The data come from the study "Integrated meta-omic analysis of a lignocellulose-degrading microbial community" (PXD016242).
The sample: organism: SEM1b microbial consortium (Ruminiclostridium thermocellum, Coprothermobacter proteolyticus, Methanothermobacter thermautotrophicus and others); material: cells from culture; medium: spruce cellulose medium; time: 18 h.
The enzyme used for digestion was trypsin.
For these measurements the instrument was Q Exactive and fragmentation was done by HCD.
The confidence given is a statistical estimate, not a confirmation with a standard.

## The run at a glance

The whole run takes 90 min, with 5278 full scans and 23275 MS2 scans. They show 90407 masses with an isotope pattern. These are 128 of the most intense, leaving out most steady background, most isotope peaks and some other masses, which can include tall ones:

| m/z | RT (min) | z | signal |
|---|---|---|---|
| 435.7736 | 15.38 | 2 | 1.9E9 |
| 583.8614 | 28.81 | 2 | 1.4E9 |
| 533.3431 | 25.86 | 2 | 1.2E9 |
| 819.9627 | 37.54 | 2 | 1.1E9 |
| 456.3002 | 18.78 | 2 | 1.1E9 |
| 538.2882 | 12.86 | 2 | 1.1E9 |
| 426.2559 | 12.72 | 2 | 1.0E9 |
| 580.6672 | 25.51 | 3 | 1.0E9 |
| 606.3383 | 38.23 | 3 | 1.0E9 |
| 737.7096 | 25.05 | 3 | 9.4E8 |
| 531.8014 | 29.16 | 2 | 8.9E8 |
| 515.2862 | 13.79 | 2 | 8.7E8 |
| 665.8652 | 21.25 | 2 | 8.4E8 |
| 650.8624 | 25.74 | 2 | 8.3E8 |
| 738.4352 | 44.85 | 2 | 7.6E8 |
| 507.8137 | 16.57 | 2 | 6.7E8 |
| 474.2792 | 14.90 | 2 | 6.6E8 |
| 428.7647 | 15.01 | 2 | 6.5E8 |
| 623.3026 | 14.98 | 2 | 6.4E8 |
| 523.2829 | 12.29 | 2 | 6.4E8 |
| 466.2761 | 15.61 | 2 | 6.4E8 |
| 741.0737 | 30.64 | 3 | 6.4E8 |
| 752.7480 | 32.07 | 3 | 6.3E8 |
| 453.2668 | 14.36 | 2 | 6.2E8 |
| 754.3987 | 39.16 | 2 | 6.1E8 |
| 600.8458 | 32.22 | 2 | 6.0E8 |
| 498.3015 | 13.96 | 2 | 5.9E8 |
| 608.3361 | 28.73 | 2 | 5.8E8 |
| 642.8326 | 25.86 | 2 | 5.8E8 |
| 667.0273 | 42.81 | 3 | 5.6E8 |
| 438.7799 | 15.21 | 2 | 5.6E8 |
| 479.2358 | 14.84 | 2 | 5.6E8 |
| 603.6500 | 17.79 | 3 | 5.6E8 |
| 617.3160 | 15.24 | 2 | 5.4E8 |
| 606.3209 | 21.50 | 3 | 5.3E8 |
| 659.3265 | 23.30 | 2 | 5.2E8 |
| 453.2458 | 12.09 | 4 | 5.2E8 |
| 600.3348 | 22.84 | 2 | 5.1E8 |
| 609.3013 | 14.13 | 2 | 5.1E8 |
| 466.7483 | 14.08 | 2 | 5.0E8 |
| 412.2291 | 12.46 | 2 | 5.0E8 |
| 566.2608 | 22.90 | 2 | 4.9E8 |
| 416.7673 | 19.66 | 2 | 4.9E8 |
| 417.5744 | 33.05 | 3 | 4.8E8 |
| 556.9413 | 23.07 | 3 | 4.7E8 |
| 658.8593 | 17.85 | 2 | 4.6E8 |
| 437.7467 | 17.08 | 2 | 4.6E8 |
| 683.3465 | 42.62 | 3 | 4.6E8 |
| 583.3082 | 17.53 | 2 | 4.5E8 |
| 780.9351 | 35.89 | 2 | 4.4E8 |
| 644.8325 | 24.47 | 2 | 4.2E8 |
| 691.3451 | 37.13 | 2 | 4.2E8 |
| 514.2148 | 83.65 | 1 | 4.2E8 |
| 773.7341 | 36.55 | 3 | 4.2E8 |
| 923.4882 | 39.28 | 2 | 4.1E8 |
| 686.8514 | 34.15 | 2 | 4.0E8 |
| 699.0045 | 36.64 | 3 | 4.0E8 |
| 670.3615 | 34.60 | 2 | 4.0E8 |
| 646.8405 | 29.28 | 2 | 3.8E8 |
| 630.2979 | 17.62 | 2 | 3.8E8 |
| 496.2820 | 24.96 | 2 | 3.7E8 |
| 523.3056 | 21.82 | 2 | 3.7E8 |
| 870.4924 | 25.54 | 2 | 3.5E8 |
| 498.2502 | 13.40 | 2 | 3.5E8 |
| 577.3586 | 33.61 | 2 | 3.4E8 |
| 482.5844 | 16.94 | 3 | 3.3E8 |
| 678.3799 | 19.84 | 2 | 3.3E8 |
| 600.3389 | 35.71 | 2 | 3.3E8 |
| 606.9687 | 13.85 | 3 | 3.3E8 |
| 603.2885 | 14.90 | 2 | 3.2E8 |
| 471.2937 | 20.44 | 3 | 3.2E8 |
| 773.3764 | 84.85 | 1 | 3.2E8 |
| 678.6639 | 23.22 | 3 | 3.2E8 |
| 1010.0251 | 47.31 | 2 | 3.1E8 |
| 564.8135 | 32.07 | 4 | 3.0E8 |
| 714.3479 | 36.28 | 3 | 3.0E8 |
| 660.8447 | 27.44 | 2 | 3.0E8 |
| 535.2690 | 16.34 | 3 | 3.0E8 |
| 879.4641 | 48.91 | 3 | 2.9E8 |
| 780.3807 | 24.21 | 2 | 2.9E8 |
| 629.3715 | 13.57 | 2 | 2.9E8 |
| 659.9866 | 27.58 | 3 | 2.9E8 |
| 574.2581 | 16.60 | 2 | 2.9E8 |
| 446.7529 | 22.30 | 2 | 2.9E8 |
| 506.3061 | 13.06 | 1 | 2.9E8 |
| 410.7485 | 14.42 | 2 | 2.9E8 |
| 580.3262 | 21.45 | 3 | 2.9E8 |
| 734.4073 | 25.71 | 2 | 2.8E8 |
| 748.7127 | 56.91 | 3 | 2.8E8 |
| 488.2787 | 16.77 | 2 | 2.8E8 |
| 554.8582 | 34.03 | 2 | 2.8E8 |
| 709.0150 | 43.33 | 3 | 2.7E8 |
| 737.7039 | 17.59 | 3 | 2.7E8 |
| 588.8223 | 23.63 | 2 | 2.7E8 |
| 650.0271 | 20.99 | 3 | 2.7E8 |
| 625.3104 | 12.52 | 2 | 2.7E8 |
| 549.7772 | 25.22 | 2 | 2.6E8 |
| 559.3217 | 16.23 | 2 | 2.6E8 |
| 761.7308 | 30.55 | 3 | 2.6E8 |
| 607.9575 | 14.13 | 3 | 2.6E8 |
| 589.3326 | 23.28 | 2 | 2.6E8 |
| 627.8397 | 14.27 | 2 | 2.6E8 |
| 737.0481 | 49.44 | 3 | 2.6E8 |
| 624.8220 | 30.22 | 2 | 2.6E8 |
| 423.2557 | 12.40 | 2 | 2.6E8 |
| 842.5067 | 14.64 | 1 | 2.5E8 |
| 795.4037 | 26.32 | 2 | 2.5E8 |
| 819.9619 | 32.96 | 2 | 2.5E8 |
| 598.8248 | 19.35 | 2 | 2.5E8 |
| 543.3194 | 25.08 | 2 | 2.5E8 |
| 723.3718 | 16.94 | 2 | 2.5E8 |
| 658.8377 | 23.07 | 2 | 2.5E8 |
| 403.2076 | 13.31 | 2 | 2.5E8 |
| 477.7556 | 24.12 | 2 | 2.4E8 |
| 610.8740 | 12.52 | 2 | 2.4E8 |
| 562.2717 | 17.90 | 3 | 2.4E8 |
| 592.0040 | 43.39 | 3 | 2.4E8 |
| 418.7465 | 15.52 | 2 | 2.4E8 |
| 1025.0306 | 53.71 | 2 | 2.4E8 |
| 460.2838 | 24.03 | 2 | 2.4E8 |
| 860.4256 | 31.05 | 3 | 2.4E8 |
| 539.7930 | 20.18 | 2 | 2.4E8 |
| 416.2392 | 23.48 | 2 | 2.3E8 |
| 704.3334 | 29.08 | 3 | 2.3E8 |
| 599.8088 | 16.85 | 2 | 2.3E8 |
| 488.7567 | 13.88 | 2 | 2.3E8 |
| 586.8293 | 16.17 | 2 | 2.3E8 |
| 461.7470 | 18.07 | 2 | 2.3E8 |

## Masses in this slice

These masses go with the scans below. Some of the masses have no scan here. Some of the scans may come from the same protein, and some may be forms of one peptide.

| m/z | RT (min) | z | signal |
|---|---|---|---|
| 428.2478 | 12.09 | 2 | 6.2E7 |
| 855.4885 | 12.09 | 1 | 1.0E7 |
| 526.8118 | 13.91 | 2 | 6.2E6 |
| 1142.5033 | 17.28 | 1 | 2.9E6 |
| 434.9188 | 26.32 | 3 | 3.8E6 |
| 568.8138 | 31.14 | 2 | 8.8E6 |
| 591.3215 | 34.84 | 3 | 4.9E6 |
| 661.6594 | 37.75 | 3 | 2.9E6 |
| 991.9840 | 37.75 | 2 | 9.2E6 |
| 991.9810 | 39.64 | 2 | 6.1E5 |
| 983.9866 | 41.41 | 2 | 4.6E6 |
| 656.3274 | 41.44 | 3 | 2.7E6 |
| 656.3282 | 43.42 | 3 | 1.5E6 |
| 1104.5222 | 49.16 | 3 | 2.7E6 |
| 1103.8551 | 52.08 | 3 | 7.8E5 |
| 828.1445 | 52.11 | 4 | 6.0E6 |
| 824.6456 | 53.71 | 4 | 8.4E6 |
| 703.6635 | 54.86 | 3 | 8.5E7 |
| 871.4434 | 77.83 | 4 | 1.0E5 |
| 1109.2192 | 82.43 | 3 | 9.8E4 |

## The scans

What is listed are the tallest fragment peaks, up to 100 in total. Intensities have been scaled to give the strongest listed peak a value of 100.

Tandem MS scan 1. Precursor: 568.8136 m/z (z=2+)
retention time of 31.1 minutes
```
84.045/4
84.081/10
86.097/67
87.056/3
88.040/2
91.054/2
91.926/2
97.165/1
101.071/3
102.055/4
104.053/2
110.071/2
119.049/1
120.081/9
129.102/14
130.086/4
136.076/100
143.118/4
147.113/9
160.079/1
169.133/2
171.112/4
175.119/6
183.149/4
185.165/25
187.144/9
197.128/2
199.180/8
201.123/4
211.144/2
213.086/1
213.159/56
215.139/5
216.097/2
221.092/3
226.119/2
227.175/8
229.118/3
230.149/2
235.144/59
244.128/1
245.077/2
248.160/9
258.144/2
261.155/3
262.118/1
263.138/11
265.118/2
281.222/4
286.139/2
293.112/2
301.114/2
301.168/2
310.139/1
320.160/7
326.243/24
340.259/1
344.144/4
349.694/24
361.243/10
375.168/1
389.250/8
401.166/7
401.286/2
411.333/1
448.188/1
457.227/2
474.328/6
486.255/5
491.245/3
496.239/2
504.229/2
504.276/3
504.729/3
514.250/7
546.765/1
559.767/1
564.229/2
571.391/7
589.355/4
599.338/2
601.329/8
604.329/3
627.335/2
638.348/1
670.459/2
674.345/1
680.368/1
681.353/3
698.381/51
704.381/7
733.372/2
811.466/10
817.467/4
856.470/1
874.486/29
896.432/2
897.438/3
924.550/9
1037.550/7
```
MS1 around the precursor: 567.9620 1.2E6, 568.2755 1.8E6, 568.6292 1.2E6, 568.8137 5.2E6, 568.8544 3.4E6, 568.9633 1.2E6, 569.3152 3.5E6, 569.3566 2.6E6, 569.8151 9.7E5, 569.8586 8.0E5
Hits: no reliable match

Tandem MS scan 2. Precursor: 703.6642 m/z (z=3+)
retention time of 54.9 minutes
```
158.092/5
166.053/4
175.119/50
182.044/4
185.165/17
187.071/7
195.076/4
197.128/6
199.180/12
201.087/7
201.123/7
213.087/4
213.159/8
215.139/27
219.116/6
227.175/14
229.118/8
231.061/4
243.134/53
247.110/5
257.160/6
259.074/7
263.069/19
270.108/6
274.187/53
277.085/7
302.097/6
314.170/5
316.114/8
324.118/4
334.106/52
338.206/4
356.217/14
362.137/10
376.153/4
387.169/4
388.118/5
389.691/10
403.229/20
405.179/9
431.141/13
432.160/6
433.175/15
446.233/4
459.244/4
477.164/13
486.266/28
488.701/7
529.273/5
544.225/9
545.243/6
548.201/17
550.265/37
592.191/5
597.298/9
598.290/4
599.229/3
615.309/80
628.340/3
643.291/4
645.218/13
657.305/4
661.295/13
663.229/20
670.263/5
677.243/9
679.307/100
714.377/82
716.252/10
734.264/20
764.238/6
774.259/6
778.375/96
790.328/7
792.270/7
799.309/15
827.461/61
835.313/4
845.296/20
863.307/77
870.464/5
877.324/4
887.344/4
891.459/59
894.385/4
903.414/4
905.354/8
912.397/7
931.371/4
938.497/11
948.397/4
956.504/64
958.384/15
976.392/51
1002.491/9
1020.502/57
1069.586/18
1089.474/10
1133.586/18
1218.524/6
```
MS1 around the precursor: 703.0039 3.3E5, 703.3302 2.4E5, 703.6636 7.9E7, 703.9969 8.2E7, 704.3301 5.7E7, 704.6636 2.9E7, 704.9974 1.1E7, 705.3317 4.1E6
Hits:
  TDMVDDAEVLELVEM[+15.9949]EVR	0.60
  TDMVDDAELVELVEM[+15.9949]EVR	0.15
The order of two neighbouring residues is in doubt.
Identified fragments (top candidate): 175.119 is y1+ | 274.187 is y2+ | 403.229 is y3+ | 550.265 is y4+ | 679.307 is y5+ | 778.375 is y6+ | 389.691 is y6++ | 891.459 is y7+ | 446.233 is y7++ | 1020.502 is y8+ | 1133.586 is y9+ | 677.243 is b6+ | 877.324 is b8+ | 976.392 is b9+ | 1089.474 is b10+ | 1218.524 is b11+ | 158.092 is y1-NH3+ | 257.160 is y2-NH3+ | 486.266 is y4-CH4SO+ | 615.309 is y5-CH4SO+ | 661.295 is y5-H2O+ | 714.377 is y6-CH4SO+ | 827.461 is y7-CH4SO+ | 956.504 is y8-CH4SO+ | 1002.491 is y8-H2O+ | 1069.586 is y9-CH4SO+ | 958.384 is b9-H2O+ | 948.397 is a9+ | 302.097 is internal DDA | 316.114 is internal DAE | 338.206 is internal LEL-H2O | 356.217 is internal LEL | 376.153 is internal VEM[+15.9949] | 431.141 is internal DDAE

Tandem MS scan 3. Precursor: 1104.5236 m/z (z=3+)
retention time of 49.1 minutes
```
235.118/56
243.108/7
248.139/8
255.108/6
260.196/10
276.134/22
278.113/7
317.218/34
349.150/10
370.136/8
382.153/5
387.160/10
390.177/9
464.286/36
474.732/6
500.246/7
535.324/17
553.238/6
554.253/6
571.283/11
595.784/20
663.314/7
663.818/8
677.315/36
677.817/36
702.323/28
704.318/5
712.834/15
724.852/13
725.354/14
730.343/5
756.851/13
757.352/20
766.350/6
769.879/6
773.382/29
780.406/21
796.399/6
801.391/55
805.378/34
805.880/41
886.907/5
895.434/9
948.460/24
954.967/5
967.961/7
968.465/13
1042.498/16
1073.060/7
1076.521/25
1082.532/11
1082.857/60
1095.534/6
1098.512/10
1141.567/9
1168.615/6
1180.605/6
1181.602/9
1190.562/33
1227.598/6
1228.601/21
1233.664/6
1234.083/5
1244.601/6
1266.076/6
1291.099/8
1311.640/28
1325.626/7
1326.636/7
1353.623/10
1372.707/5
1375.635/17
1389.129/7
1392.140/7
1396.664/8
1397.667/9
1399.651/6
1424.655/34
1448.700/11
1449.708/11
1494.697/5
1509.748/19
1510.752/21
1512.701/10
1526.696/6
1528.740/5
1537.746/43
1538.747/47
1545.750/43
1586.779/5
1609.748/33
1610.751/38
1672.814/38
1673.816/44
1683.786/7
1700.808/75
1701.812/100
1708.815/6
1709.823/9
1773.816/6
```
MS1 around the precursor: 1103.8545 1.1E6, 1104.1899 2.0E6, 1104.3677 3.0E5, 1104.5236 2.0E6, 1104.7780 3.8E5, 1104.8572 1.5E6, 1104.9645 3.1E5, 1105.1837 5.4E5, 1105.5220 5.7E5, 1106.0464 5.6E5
Hits:
  DRDIAMVFQNYALYPHM[+15.9949]SVFDNMAFGLK isolated at M+2	0.99
Identified fragments: 260.196 is y2+ | 317.218 is y3+ | 464.286 is y4+ | 535.324 is y5+ | 780.406 is y7+ | 895.434 is y8+ | 1042.498 is y9+ | 1141.567 is y10+ | 1228.601 is y11+ | 1375.635 is y12+ | 1512.701 is y13+ | 756.851 is y13++ | 1609.748 is y14+ | 805.378 is y14++ | 886.907 is y15++ | 387.160 is b3+ | 500.246 is b4+ | 571.283 is b5+ | 702.323 is b6+ | 801.391 is b7+ | 948.460 is b8+ | 474.732 is b8++ | 1076.521 is b9+ | 1190.562 is b10+ | 595.784 is b10++ | 1353.623 is b11+ | 677.315 is b11++ | 1424.655 is b12+ | 712.834 is b12++ | 1537.746 is b13+ | 1700.808 is b14+ | 967.961 is b16++ | 1311.640 is y12-CH4SO+ | 1448.700 is y13-CH4SO+ | 1494.697 is y13-H2O+ | 724.852 is y13-CH4SO++ | 1545.750 is y14-CH4SO+ | 773.382 is y14-CH4SO++ | 1708.815 is y15-CH4SO+ | 1396.664 is y24-H2O++ | 255.108 is b2-NH3+ | 370.136 is b3-NH3+ | 554.253 is b5-NH3+ | 704.318 is b12-NH3++ | 1683.786 is b14-NH3+ | 1325.626 is a11+ | 1509.748 is a13+ | 1672.814 is a14+ | 235.118 is internal PH | 243.108 is internal QN | 248.139 is internal FQ-CO | 276.134 is internal FQ | 278.113 is internal NY | 349.150 is internal NYA | 382.153 is internal PHM[+15.9949] | 390.177 is internal FQN | 553.238 is internal FQNY | 677.817 is b11++ M+1 | 725.354 is y13-CH4SO++ M+1 | 757.352 is y13++ M+1 | 805.880 is y14++ M+1 | 968.465 is b16++ M+1 | 1326.636 is a11+ M+1 | 1449.708 is y13-CH4SO+ M+1 | 1510.752 is a13+ M+1 | 1538.747 is b13+ M+1 | 1610.751 is y14+ M+1 | 1673.816 is a14+ M+1 | 1701.812 is b14+ M+1 | 1709.823 is y15-CH4SO+ M+1

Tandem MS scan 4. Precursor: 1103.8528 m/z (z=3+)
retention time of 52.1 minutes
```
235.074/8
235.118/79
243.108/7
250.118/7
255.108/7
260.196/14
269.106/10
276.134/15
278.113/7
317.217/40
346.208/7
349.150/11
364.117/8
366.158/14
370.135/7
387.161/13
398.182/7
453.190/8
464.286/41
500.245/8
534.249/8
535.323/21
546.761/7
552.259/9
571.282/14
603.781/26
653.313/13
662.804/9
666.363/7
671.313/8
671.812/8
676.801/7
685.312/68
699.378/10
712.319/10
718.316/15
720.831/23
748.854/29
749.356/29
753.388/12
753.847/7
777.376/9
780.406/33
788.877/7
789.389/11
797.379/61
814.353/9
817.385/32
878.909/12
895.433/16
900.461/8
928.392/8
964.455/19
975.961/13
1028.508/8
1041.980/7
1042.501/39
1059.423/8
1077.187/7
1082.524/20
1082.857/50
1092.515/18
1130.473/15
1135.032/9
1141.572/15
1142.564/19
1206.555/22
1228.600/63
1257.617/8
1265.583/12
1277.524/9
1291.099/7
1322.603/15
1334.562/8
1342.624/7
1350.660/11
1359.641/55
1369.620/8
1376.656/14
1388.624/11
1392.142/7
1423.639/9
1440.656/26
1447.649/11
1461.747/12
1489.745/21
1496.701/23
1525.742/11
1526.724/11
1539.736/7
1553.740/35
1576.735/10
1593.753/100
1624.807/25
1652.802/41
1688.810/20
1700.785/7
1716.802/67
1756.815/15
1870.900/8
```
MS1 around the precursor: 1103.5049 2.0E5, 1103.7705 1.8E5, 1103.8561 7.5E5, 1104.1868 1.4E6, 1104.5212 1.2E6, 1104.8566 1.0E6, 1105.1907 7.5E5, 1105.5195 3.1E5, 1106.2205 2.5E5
Hits:
  DRDIAM[+15.9949]VFQNYALYPHMSVFDNMAFGLK	0.99
Identified fragments: 260.196 is y2+ | 317.217 is y3+ | 464.286 is y4+ | 535.323 is y5+ | 666.363 is y6+ | 780.406 is y7+ | 895.433 is y8+ | 1042.501 is y9+ | 1141.572 is y10+ | 1228.600 is y11+ | 1359.641 is y12+ | 1496.701 is y13+ | 748.854 is y13++ | 1593.753 is y14+ | 797.379 is y14++ | 1756.815 is y15+ | 878.909 is y15++ | 387.161 is b3+ | 500.245 is b4+ | 571.282 is b5+ | 718.316 is b6+ | 817.385 is b7+ | 964.455 is b8+ | 1092.515 is b9+ | 546.761 is b9++ | 1206.555 is b10+ | 603.781 is b10++ | 1369.620 is b11+ | 685.312 is b11++ | 1440.656 is b12+ | 720.831 is b12++ | 1553.740 is b13+ | 777.376 is b13++ | 1716.802 is b14+ | 975.961 is b16++ | 1265.583 is b21++ | 1322.603 is b22++ | 1423.639 is b24++ | 1342.624 is y12-NH3+ | 671.313 is y12-H2O++ | 671.812 is y12-NH3++ | 1576.735 is y14-NH3+ | 255.108 is b2-NH3+ | 370.135 is b3-NH3+ | 753.388 is b7-CH4SO+ | 900.461 is b8-CH4SO+ | 1028.508 is b9-CH4SO+ | 1142.564 is b10-CH4SO+ | 676.801 is b11-NH3++ | 1376.656 is b12-CH4SO+ | 712.319 is b12-NH3++ | 1489.745 is b13-CH4SO+ | 1652.802 is b14-CH4SO+ | 789.389 is a7+ | 1525.742 is a13+ | 1688.810 is a14+ | 1082.524 is p-CH4SO+++ | 235.118 is internal PH | 243.108 is internal QN | 250.118 is internal NY-CO | 269.106 is internal HM | 276.134 is internal FQ | 278.113 is internal NY | 349.150 is internal NYA | 366.158 is internal PHM | 398.182 is internal YPH | 453.190 is internal PHMS | 552.259 is internal PHMSV | 749.356 is y13++ M+1 | 1082.857 is p-CH4SO+++ M+1

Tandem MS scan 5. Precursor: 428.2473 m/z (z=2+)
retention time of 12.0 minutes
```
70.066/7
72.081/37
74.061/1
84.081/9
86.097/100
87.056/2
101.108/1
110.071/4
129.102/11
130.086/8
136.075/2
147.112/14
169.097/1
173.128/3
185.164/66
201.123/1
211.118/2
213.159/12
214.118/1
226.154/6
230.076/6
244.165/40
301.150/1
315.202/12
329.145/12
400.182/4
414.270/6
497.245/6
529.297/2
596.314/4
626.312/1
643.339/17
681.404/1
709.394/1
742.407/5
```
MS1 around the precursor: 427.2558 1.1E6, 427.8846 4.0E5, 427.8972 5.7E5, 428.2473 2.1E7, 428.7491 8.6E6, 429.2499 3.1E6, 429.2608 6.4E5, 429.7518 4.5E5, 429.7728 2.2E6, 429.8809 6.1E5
Hits:
  LVNDVAPK	0.90
Identified fragments: 147.112 is y1+ | 244.165 is y2+ | 315.202 is y3+ | 414.270 is y4+ | 529.297 is y5+ | 643.339 is y6+ | 742.407 is y7+ | 213.159 is b2+ | 129.102 is y1-H2O+ | 130.086 is y1-NH3+ | 226.154 is y2-H2O+ | 626.312 is y6-NH3+ | 185.164 is a2+ | 169.097 is internal AP | 214.118 is internal VN | 230.076 is internal ND | 329.145 is internal VND | 400.182 is internal NDVA | 70.066 is imm. P | 72.081 is imm. V | 84.081 is imm. K-NH3 | 86.097 is imm. L/I | 87.056 is imm. N | 101.108 is imm. K

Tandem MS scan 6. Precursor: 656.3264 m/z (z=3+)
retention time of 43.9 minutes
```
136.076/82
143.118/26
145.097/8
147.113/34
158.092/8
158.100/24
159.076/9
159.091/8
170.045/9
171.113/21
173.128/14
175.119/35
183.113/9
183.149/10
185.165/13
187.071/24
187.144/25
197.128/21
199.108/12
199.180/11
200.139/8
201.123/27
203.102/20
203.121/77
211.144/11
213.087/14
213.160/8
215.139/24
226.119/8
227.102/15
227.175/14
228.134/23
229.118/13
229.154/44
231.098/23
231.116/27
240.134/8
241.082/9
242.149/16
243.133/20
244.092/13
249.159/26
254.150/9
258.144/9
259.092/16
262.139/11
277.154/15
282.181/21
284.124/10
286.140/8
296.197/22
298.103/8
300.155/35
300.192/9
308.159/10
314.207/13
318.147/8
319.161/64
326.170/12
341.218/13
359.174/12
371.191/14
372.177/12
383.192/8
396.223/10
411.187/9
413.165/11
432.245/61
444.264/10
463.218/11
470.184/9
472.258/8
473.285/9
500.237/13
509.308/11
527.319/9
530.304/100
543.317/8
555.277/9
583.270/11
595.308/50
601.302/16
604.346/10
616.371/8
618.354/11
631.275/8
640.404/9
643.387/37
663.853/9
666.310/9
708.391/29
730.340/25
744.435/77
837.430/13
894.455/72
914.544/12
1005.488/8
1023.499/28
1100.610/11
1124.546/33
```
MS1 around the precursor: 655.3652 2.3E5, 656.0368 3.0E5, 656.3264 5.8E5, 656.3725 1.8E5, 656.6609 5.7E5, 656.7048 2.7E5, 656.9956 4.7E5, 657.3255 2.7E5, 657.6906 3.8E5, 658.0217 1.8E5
Hits:
  MVAGLEEITEGELYIGDK	0.99
Identified fragments: 147.113 is y1+ | 262.139 is y2+ | 319.161 is y3+ | 432.245 is y4+ | 595.308 is y5+ | 708.391 is y6+ | 837.430 is y7+ | 894.455 is y8+ | 1023.499 is y9+ | 1124.546 is y10+ | 231.116 is b2+ | 359.174 is b4+ | 472.258 is b5+ | 601.302 is b6+ | 730.340 is b7+ | 1005.488 is y9-H2O+ | 203.121 is a2+ | 444.264 is a5+ | 228.134 is internal VAG | 242.149 is internal AGL | 286.140 is internal IGD | 300.155 is internal GLE | 341.218 is internal VAGL | 371.191 is internal AGLE | 372.177 is internal LEE | 463.218 is internal GELY | 136.076 is imm. Y
Probably mixed in: LSVLNLPEGEGITLGNALR/3 at m/z 656.04, with 175.119 is y1+ | 201.123 is b2+ | 300.192 is b3+ | 473.285 is y4+ | 527.319 is b5+ | 530.304 is y5+ | 640.404 is b6+ | 643.387 is y6+ | 744.435 is y7+ | 914.544 is y9+ | 1100.610 is y11+

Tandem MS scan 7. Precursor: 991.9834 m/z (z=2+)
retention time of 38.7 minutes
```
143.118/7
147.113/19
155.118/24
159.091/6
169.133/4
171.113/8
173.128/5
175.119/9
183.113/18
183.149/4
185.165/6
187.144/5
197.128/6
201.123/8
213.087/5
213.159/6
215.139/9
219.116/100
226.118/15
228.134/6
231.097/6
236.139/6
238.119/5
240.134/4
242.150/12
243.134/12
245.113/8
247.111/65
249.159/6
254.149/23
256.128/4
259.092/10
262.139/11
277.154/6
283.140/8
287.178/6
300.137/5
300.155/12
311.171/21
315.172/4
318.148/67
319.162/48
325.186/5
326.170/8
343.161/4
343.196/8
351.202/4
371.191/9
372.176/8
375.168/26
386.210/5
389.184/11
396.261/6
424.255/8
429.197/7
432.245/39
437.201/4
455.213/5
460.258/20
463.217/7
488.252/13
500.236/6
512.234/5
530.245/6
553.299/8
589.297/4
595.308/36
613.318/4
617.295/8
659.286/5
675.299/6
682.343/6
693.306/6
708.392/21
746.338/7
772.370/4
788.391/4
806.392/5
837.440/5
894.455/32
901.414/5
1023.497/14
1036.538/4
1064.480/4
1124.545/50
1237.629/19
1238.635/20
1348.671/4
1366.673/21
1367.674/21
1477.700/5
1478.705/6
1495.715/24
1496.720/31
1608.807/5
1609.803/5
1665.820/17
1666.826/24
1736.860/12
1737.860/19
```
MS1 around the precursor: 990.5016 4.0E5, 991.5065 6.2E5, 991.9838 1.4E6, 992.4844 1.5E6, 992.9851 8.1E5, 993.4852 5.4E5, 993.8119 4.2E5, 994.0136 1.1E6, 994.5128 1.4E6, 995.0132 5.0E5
Relative to scan 6, this peptide measures about 15.99 Da heavier. The peaks in common include scan 6's y3+, y4+, y5+, y6+, y7+, y8+, y9+ and y10+. Moved by the same mass: scan 6's b2+ to 247.111, b4+ to 375.168, b5+ to 488.252, b6+ to 617.295, b7+ to 746.338.
Hits:
  M[+15.9949]VAGLEEITEGELYIGDK	0.99
Identified fragments: 147.113 is y1+ | 262.139 is y2+ | 319.162 is y3+ | 432.245 is y4+ | 595.308 is y5+ | 708.392 is y6+ | 837.440 is y7+ | 894.455 is y8+ | 1023.497 is y9+ | 1124.545 is y10+ | 1237.629 is y11+ | 1366.673 is y12+ | 1495.715 is y13+ | 1608.807 is y14+ | 1665.820 is y15+ | 1736.860 is y16+ | 247.111 is b2+ | 318.148 is b3+ | 375.168 is b4+ | 488.252 is b5+ | 617.295 is b6+ | 746.338 is b7+ | 245.113 is y2-NH3+ | 1348.671 is y12-H2O+ | 1477.700 is y13-H2O+ | 183.113 is b2-CH4SO+ | 254.149 is b3-CH4SO+ | 300.137 is b3-H2O+ | 311.171 is b4-CH4SO+ | 424.255 is b5-CH4SO+ | 553.299 is b6-CH4SO+ | 682.343 is b7-CH4SO+ | 219.116 is a2+ | 460.258 is a5+ | 589.297 is a6+ | 143.118 is internal VA-CO | 171.113 is internal VA | 187.144 is internal IT-CO | 197.128 is internal IT-H2O | 213.087 is internal TE-H2O | 215.139 is internal IT | 228.134 is internal VAG | 231.097 is internal TE | 242.150 is internal AGL | 243.134 is internal LE | 249.159 is internal LY-CO | 259.092 is internal EE | 277.154 is internal LY | 300.155 is internal GLE | 371.191 is internal AGLE | 372.176 is internal LEE | 429.197 is internal GLEE | 463.217 is internal GELY | 1238.635 is y11+ M+1 | 1367.674 is y12+ M+1 | 1478.705 is y13-H2O+ M+1 | 1496.720 is y13+ M+1 | 1609.803 is y14+ M+1 | 1666.826 is y15+ M+1 | 1737.860 is y16+ M+1

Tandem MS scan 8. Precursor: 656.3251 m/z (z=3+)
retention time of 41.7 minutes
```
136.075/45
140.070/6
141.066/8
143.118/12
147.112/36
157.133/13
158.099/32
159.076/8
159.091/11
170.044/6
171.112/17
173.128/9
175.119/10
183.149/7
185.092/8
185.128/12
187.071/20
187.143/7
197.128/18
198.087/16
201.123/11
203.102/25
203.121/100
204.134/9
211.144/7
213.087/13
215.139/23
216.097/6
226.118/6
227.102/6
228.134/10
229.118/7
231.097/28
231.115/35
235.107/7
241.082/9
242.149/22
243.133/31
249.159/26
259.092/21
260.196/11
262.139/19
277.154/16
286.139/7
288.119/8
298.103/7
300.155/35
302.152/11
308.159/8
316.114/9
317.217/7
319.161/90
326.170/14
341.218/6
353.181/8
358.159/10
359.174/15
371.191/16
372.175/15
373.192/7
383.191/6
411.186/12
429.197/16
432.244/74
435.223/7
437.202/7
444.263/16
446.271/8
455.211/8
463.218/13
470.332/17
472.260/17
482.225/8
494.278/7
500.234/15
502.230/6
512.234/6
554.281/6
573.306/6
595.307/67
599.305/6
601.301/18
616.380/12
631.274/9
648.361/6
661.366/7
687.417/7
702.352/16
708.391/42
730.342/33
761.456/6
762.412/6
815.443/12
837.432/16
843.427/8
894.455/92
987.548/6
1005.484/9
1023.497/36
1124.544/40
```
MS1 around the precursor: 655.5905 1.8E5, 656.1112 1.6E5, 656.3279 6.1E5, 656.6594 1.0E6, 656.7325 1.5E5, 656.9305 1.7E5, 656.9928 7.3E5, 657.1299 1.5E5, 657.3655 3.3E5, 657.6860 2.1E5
Same precursor as scan 6, but 2 min earlier. Shared peaks include that scan's y3+, y4+, y5+, y6+, y7+, y8+, y9+ and y10+.
Hits:
  MVAGLEEITEGELYIGDK	0.99
Identified fragments: 147.112 is y1+ | 262.139 is y2+ | 319.161 is y3+ | 432.244 is y4+ | 595.307 is y5+ | 708.391 is y6+ | 837.432 is y7+ | 894.455 is y8+ | 1023.497 is y9+ | 1124.544 is y10+ | 231.115 is b2+ | 302.152 is b3+ | 359.174 is b4+ | 472.260 is b5+ | 601.301 is b6+ | 730.342 is b7+ | 843.427 is b8+ | 1005.484 is y9-H2O+ | 203.121 is a2+ | 444.263 is a5+ | 573.306 is a6+ | 702.352 is a7+ | 143.118 is internal VA-CO | 159.076 is internal EG-CO | 171.112 is internal VA | 187.071 is internal EG | 187.143 is internal IT-CO | 197.128 is internal IT-H2O | 203.102 is internal TE-CO | 213.087 is internal TE-H2O | 215.139 is internal IT | 228.134 is internal VAG | 231.097 is internal TE | 241.082 is internal EE-H2O | 242.149 is internal AGL | 243.133 is internal LE | 249.159 is internal LY-CO | 259.092 is internal EE | 277.154 is internal LY | 286.139 is internal IGD | 288.119 is internal TEG | 298.103 is internal EGE-H2O | 300.155 is internal GLE | 316.114 is internal EGE | 341.218 is internal VAGL | 371.191 is internal AGLE | 372.175 is internal LEE | 429.197 is internal GLEE | 463.218 is internal GELY | 136.075 is imm. Y

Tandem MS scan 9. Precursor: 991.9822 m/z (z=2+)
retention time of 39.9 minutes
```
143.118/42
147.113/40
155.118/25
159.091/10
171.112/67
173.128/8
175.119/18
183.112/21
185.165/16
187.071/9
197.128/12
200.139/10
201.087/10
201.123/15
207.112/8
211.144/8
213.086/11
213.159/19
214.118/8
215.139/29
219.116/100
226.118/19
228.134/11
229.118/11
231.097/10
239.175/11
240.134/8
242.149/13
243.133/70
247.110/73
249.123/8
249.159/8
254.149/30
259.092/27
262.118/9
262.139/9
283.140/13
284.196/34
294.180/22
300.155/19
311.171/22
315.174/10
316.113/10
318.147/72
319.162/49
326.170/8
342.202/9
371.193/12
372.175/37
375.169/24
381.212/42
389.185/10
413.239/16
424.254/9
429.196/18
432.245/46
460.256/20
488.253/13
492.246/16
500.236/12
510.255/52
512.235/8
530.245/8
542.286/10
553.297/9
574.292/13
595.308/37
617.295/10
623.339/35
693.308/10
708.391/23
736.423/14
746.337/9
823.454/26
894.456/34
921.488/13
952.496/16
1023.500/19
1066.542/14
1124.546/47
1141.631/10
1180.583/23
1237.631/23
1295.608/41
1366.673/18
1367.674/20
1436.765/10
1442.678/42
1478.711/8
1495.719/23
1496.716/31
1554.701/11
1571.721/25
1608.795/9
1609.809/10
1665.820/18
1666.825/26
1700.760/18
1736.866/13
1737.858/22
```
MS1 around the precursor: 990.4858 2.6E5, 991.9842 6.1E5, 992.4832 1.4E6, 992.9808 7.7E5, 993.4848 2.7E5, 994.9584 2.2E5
The same precursor as scan 7. Shared peaks include scan 7's y9+, y10+, y11+, y12+, y13+, y14+, y15+ and y16+.
Hits:
  M[+15.9949]VAGLEEITEGELYIGDK	0.99
Identified fragments: 147.113 is y1+ | 262.139 is y2+ | 319.162 is y3+ | 432.245 is y4+ | 595.308 is y5+ | 708.391 is y6+ | 894.456 is y8+ | 1023.500 is y9+ | 1124.546 is y10+ | 1237.631 is y11+ | 1366.673 is y12+ | 1495.719 is y13+ | 1608.795 is y14+ | 1665.820 is y15+ | 1736.866 is y16+ | 247.110 is b2+ | 318.147 is b3+ | 375.169 is b4+ | 488.253 is b5+ | 617.295 is b6+ | 746.337 is b7+ | 183.112 is b2-CH4SO+ | 254.149 is b3-CH4SO+ | 311.171 is b4-CH4SO+ | 424.254 is b5-CH4SO+ | 553.297 is b6-CH4SO+ | 219.116 is a2+ | 460.256 is a5+ | 228.134 is internal VAG | 242.149 is internal AGL | 300.155 is internal GLE | 316.113 is internal EGE | 371.193 is internal AGLE | 372.175 is internal LEE | 429.196 is internal GLEE | 1367.674 is y12+ M+1 | 1496.716 is y13+ M+1 | 1609.809 is y14+ M+1 | 1666.825 is y15+ M+1 | 1737.858 is y16+ M+1

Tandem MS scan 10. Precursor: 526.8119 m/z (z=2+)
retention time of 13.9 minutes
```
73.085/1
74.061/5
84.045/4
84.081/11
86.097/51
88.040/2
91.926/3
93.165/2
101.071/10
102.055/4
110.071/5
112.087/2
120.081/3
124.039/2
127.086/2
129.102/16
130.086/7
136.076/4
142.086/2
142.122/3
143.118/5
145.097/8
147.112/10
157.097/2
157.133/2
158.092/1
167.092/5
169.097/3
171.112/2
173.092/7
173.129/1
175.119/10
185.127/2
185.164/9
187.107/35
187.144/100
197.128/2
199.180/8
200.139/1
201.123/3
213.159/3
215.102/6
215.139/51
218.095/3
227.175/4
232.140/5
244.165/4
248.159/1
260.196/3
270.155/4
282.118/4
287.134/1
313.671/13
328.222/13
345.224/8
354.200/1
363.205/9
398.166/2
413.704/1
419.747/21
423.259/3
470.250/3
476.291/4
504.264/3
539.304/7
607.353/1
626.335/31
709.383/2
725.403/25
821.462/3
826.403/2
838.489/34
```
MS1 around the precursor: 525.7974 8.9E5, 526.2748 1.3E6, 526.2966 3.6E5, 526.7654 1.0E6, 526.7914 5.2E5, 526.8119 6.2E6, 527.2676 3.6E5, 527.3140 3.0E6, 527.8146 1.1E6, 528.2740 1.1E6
Hits: unknown

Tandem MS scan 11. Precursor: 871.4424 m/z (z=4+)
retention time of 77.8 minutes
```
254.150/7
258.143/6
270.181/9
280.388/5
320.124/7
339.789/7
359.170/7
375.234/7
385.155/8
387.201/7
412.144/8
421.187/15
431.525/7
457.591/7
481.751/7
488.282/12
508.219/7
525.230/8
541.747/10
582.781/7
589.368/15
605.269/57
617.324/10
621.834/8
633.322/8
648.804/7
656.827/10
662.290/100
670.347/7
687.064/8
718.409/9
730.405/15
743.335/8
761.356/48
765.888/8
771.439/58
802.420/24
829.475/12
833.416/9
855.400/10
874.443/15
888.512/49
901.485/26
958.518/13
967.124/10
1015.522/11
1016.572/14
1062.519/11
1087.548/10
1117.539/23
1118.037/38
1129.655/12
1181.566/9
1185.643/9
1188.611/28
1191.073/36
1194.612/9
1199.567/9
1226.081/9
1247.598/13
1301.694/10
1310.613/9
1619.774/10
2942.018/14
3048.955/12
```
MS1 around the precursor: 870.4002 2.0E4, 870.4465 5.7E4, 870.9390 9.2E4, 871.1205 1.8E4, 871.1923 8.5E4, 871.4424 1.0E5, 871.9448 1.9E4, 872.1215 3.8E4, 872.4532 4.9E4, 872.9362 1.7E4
Hits:
  RYPGGVTAVNDFNLDIEDKEFIILVGPSGC[+57.0215]GK isolated at M+2	0.90
Identified fragments: 421.187 is y4+ | 508.219 is y5+ | 605.269 is y6+ | 662.290 is y7+ | 761.356 is y8+ | 874.443 is y9+ | 802.420 is b8+ | 901.485 is b9+ | 1015.522 is b10+ | 1619.774 is b15+ | 1117.539 is b20++ | 1191.073 is b21++ | 1247.598 is b22++ | 254.150 is internal VGP | 258.143 is internal GVT | 270.181 is internal LVG | 1118.037 is b20++ M+1

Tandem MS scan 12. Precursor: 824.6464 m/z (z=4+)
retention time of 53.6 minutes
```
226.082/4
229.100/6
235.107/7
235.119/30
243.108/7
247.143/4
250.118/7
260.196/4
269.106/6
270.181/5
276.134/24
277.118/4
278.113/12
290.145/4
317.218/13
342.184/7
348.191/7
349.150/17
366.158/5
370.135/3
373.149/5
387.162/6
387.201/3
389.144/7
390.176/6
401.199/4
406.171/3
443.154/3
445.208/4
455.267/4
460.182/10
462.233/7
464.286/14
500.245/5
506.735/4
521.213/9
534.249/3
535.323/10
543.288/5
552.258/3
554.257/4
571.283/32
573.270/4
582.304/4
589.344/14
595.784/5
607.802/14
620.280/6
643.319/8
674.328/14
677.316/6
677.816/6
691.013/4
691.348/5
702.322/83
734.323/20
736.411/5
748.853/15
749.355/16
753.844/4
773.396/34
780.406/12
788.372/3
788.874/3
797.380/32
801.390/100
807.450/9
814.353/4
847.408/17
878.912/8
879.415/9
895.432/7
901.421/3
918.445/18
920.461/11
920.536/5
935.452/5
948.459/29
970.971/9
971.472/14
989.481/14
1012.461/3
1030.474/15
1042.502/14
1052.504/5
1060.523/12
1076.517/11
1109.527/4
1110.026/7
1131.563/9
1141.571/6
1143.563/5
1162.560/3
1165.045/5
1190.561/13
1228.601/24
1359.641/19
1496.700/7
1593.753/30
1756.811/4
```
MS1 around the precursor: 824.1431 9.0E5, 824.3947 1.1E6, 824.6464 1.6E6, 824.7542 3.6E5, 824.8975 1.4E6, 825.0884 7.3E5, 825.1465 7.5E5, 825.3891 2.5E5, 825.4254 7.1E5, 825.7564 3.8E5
Hits:
  DRDIAMVFQNYALYPHMSVFDNMAFGLK isolated at M+2	0.99
Identified fragments: 260.196 is y2+ | 317.218 is y3+ | 464.286 is y4+ | 535.323 is y5+ | 780.406 is y7+ | 895.432 is y8+ | 1042.502 is y9+ | 1141.571 is y10+ | 1228.601 is y11+ | 1359.641 is y12+ | 1496.700 is y13+ | 748.853 is y13++ | 1593.753 is y14+ | 797.380 is y14++ | 1756.811 is y15+ | 878.912 is y15++ | 935.452 is y16++ | 970.971 is y17++ | 1052.504 is y18++ | 1109.527 is y19++ | 387.162 is b3+ | 500.245 is b4+ | 571.283 is b5+ | 702.322 is b6+ | 801.390 is b7+ | 401.199 is b7++ | 948.459 is b8+ | 1076.517 is b9+ | 1190.561 is b10+ | 595.784 is b10++ | 677.316 is b11++ | 788.372 is y14-H2O++ | 788.874 is y14-NH3++ | 1165.045 is y20-NH3++ | 370.135 is b3-NH3+ | 554.257 is b5-NH3+ | 543.288 is a5+ | 674.328 is a6+ | 773.396 is a7+ | 920.461 is a8+ | 1162.560 is a10+ | 235.107 is internal YA | 235.119 is internal PH | 243.108 is internal QN | 247.143 is internal VF | 250.118 is internal NY-CO | 269.106 is internal HM | 276.134 is internal FQ | 278.113 is internal NY | 348.191 is internal YAL | 349.150 is internal NYA | 366.158 is internal PHM | 390.176 is internal FQN | 406.171 is internal QNY | 462.233 is internal NYAL | 552.258 is internal PHMSV | 677.816 is b11++ M+1 | 749.355 is y13++ M+1 | 879.415 is y15++ M+1 | 971.472 is y17++ M+1 | 1110.026 is y19++ M+1

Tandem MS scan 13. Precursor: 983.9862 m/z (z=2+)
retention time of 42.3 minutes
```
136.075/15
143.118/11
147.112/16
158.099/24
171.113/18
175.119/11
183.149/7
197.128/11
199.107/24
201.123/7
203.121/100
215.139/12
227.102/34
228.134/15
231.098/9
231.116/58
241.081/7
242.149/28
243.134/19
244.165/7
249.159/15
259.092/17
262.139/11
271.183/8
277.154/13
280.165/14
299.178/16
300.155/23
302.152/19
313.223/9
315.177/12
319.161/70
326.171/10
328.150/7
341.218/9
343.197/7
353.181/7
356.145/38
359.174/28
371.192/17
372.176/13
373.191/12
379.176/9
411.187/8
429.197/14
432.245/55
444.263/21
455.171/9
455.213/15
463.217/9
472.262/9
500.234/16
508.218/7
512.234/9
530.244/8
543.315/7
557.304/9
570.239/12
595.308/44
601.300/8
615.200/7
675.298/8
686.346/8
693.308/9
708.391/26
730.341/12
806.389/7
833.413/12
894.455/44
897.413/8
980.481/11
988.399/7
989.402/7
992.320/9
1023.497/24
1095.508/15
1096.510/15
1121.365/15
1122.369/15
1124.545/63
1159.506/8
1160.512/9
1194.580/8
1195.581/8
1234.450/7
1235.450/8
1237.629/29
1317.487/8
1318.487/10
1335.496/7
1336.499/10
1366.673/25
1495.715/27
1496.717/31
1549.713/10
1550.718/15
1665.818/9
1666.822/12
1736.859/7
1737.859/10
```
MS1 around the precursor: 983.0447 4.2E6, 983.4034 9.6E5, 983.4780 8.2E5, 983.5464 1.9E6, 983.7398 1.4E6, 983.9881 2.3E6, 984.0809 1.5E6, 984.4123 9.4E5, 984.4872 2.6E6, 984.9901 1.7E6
The same neutral mass as scan 6, at another charge, but 2 min earlier. Shared peaks include scan 6's y2+, y3+, y4+, y5+, y6+, y8+, y9+ and y10+.
Hits:
  MVAGLEEITEGELYIGDK	0.99
Identified fragments: 147.112 is y1+ | 262.139 is y2+ | 319.161 is y3+ | 432.245 is y4+ | 595.308 is y5+ | 708.391 is y6+ | 894.455 is y8+ | 1023.497 is y9+ | 1124.545 is y10+ | 1237.629 is y11+ | 1366.673 is y12+ | 1495.715 is y13+ | 1665.818 is y15+ | 833.413 is y15++ | 1736.859 is y16+ | 231.116 is b2+ | 302.152 is b3+ | 359.174 is b4+ | 472.262 is b5+ | 601.300 is b6+ | 730.341 is b7+ | 203.121 is a2+ | 444.263 is a5+ | 143.118 is internal VA-CO | 171.113 is internal VA | 197.128 is internal IT-H2O | 215.139 is internal IT | 228.134 is internal VAG | 231.098 is internal TE | 241.081 is internal EE-H2O | 242.149 is internal AGL | 243.134 is internal LE | 249.159 is internal LY-CO | 259.092 is internal EE | 277.154 is internal LY | 300.155 is internal GLE | 341.218 is internal VAGL | 371.192 is internal AGLE | 372.176 is internal LEE | 429.197 is internal GLEE | 463.217 is internal GELY | 136.075 is imm. Y | 1496.717 is y13+ M+1 | 1666.822 is y15+ M+1 | 1737.859 is y16+ M+1

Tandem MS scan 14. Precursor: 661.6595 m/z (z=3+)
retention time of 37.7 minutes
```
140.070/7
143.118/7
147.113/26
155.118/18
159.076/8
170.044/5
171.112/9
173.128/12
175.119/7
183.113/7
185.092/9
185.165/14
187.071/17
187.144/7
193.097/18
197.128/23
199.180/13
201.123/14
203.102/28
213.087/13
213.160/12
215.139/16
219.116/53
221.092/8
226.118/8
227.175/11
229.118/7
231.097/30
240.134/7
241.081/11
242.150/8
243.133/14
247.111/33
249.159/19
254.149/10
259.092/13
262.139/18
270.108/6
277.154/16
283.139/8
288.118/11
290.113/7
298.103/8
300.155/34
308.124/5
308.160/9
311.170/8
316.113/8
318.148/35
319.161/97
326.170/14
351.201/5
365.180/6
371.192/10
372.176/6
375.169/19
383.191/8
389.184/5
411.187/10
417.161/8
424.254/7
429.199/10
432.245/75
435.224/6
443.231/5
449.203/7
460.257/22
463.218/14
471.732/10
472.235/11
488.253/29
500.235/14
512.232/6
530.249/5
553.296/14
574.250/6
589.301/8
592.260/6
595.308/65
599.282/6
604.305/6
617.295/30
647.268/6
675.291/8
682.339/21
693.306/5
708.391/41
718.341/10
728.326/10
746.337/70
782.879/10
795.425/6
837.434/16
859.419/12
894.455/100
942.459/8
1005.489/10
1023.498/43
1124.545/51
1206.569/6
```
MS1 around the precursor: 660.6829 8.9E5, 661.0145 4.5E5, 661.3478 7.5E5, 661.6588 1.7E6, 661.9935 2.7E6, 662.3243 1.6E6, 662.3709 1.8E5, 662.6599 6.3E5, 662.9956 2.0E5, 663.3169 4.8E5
The same neutral mass as scan 7, at another charge. The peaks in common include that scan's y3+, y4+, y5+, y6+, y7+, y8+, y9+ and y10+.
Hits:
  M[+15.9949]VAGLEEITEGELYIGDK	0.99
Identified fragments: 147.113 is y1+ | 262.139 is y2+ | 319.161 is y3+ | 432.245 is y4+ | 595.308 is y5+ | 708.391 is y6+ | 837.434 is y7+ | 894.455 is y8+ | 1023.498 is y9+ | 1124.545 is y10+ | 247.111 is b2+ | 318.148 is b3+ | 375.169 is b4+ | 488.253 is b5+ | 617.295 is b6+ | 746.337 is b7+ | 859.419 is b8+ | 1005.489 is y9-H2O+ | 183.113 is b2-CH4SO+ | 254.149 is b3-CH4SO+ | 311.170 is b4-CH4SO+ | 424.254 is b5-CH4SO+ | 553.296 is b6-CH4SO+ | 599.282 is b6-H2O+ | 682.339 is b7-CH4SO+ | 728.326 is b7-H2O+ | 795.425 is b8-CH4SO+ | 942.459 is b9-H2O+ | 219.116 is a2+ | 460.257 is a5+ | 589.301 is a6+ | 718.341 is a7+ | 143.118 is internal VA-CO | 159.076 is internal EG-CO | 171.112 is internal VA | 187.071 is internal EG | 187.144 is internal IT-CO | 197.128 is internal IT-H2O | 203.102 is internal TE-CO | 213.087 is internal TE-H2O | 215.139 is internal IT | 231.097 is internal TE | 241.081 is internal EE-H2O | 242.150 is internal AGL | 243.133 is internal LE | 249.159 is internal LY-CO | 259.092 is internal EE | 270.108 is internal TEG-H2O | 277.154 is internal LY | 288.118 is internal TEG | 298.103 is internal EGE-H2O | 300.155 is internal GLE | 316.113 is internal EGE | 371.192 is internal AGLE | 372.176 is internal LEE | 417.161 is internal TEGE | 429.199 is internal GLEE | 449.203 is internal YIGD | 463.218 is internal GELY

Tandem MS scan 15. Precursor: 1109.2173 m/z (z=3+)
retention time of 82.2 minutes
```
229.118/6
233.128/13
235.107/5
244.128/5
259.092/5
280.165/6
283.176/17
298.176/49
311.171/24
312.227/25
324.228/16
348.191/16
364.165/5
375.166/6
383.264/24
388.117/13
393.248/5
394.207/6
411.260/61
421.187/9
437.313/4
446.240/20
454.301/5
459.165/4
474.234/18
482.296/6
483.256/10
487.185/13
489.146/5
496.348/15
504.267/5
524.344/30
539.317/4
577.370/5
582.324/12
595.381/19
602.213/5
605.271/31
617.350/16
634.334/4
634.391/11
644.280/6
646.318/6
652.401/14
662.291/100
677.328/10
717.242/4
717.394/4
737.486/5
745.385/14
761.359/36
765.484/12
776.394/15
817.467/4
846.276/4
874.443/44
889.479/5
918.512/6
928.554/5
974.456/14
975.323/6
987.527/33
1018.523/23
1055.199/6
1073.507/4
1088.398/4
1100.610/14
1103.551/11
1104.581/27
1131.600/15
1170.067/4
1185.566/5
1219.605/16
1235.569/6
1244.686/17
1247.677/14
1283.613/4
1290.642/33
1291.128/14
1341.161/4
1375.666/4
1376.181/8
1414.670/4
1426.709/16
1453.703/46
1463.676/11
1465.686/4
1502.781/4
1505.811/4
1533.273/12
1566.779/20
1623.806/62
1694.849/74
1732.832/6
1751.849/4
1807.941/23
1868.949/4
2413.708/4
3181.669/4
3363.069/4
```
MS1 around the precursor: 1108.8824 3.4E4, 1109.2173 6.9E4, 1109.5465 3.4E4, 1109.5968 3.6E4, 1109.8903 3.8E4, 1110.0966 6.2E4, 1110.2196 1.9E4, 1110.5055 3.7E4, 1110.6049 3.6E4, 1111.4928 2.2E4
Hits: no reliable match

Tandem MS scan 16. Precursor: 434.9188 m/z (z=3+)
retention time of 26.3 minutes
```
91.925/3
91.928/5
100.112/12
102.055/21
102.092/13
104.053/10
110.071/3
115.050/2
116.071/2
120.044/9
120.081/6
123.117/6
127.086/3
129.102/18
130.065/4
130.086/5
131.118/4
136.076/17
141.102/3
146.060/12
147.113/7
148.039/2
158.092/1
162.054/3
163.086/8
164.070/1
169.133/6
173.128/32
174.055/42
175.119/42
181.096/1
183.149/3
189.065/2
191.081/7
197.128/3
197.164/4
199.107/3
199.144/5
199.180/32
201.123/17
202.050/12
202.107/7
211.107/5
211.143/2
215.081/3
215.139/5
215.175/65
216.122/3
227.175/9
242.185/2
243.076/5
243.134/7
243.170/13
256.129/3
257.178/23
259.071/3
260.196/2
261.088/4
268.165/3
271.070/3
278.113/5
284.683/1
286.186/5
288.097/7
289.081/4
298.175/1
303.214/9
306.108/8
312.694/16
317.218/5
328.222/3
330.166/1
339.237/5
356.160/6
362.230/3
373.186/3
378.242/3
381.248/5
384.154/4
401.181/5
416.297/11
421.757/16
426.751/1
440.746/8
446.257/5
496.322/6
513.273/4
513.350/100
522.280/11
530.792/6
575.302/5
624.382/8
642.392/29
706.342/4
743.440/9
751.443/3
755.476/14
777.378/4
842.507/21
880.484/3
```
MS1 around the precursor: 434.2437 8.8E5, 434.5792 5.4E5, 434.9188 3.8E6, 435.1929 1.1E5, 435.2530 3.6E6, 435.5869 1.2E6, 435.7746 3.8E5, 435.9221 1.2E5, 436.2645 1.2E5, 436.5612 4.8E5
Hits: not identified
Some peaks fit a peptide that may have been co-isolated: LITPVAMEEGLK/3 at m/z 434.24, with 147.113 is y1+ | 227.175 is b2+ | 260.196 is y2+ | 317.218 is y3+ | 328.222 is b3+ | 446.257 is y4+ | 575.302 is y5+ | 706.342 is y6+ | 777.378 is y7+

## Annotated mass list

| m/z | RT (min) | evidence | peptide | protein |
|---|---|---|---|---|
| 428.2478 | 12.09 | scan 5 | LVNDVAPK | ABC transporter related protein (A3DGK4) |
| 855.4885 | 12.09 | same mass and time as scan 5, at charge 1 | LVNDVAPK | ABC transporter related protein (A3DGK4) |
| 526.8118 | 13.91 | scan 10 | not assigned | - |
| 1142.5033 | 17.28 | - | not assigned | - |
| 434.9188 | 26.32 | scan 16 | not assigned | - |
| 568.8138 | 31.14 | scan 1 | not assigned | - |
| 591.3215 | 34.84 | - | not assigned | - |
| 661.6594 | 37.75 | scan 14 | M[+15.9949]VAGLEEITEGELYIGDK | ABC transporter related protein (A3DGK4) |
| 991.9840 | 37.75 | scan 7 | M[+15.9949]VAGLEEITEGELYIGDK | ABC transporter related protein (A3DGK4) |
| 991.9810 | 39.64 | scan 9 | M[+15.9949]VAGLEEITEGELYIGDK | ABC transporter related protein (A3DGK4) |
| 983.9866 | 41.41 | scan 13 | MVAGLEEITEGELYIGDK | ABC transporter related protein (A3DGK4) |
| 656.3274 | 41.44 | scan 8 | MVAGLEEITEGELYIGDK | ABC transporter related protein (A3DGK4) |
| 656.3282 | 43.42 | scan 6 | MVAGLEEITEGELYIGDK | ABC transporter related protein (A3DGK4) |
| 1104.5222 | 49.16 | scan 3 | DRDIAMVFQNYALYPHM[+15.9949]SVFDNMAFGLK isolated at M+2 | ABC transporter related protein (A3DGK4) |
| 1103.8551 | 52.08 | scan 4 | DRDIAM[+15.9949]VFQNYALYPHMSVFDNMAFGLK | ABC transporter related protein (A3DGK4) |
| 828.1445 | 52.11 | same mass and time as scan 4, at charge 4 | DRDIAM[+15.9949]VFQNYALYPHMSVFDNMAFGLK | ABC transporter related protein (A3DGK4) |
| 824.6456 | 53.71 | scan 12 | DRDIAMVFQNYALYPHMSVFDNMAFGLK isolated at M+2 | ABC transporter related protein (A3DGK4) |
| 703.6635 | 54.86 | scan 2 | TDMVDDAEVLELVEM[+15.9949]EVR (uncertain) | - |
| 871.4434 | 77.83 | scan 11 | RYPGGVTAVNDFNLDIEDKEFIILVGPSGC[+57.0215]GK isolated at M+2 | ABC transporter related protein (A3DGK4) |
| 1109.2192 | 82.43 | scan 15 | not assigned | - |

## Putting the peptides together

- Scans 3, 4, 5, 6, 7, 8, 9, 11, 12, 13 and 14: 4 peptides of ABC transporter related protein (Cthe_1862, A3DGK4, Acetivibrio thermocellus). These scans cover residues 12-43 and 49-102 of its 370 residues.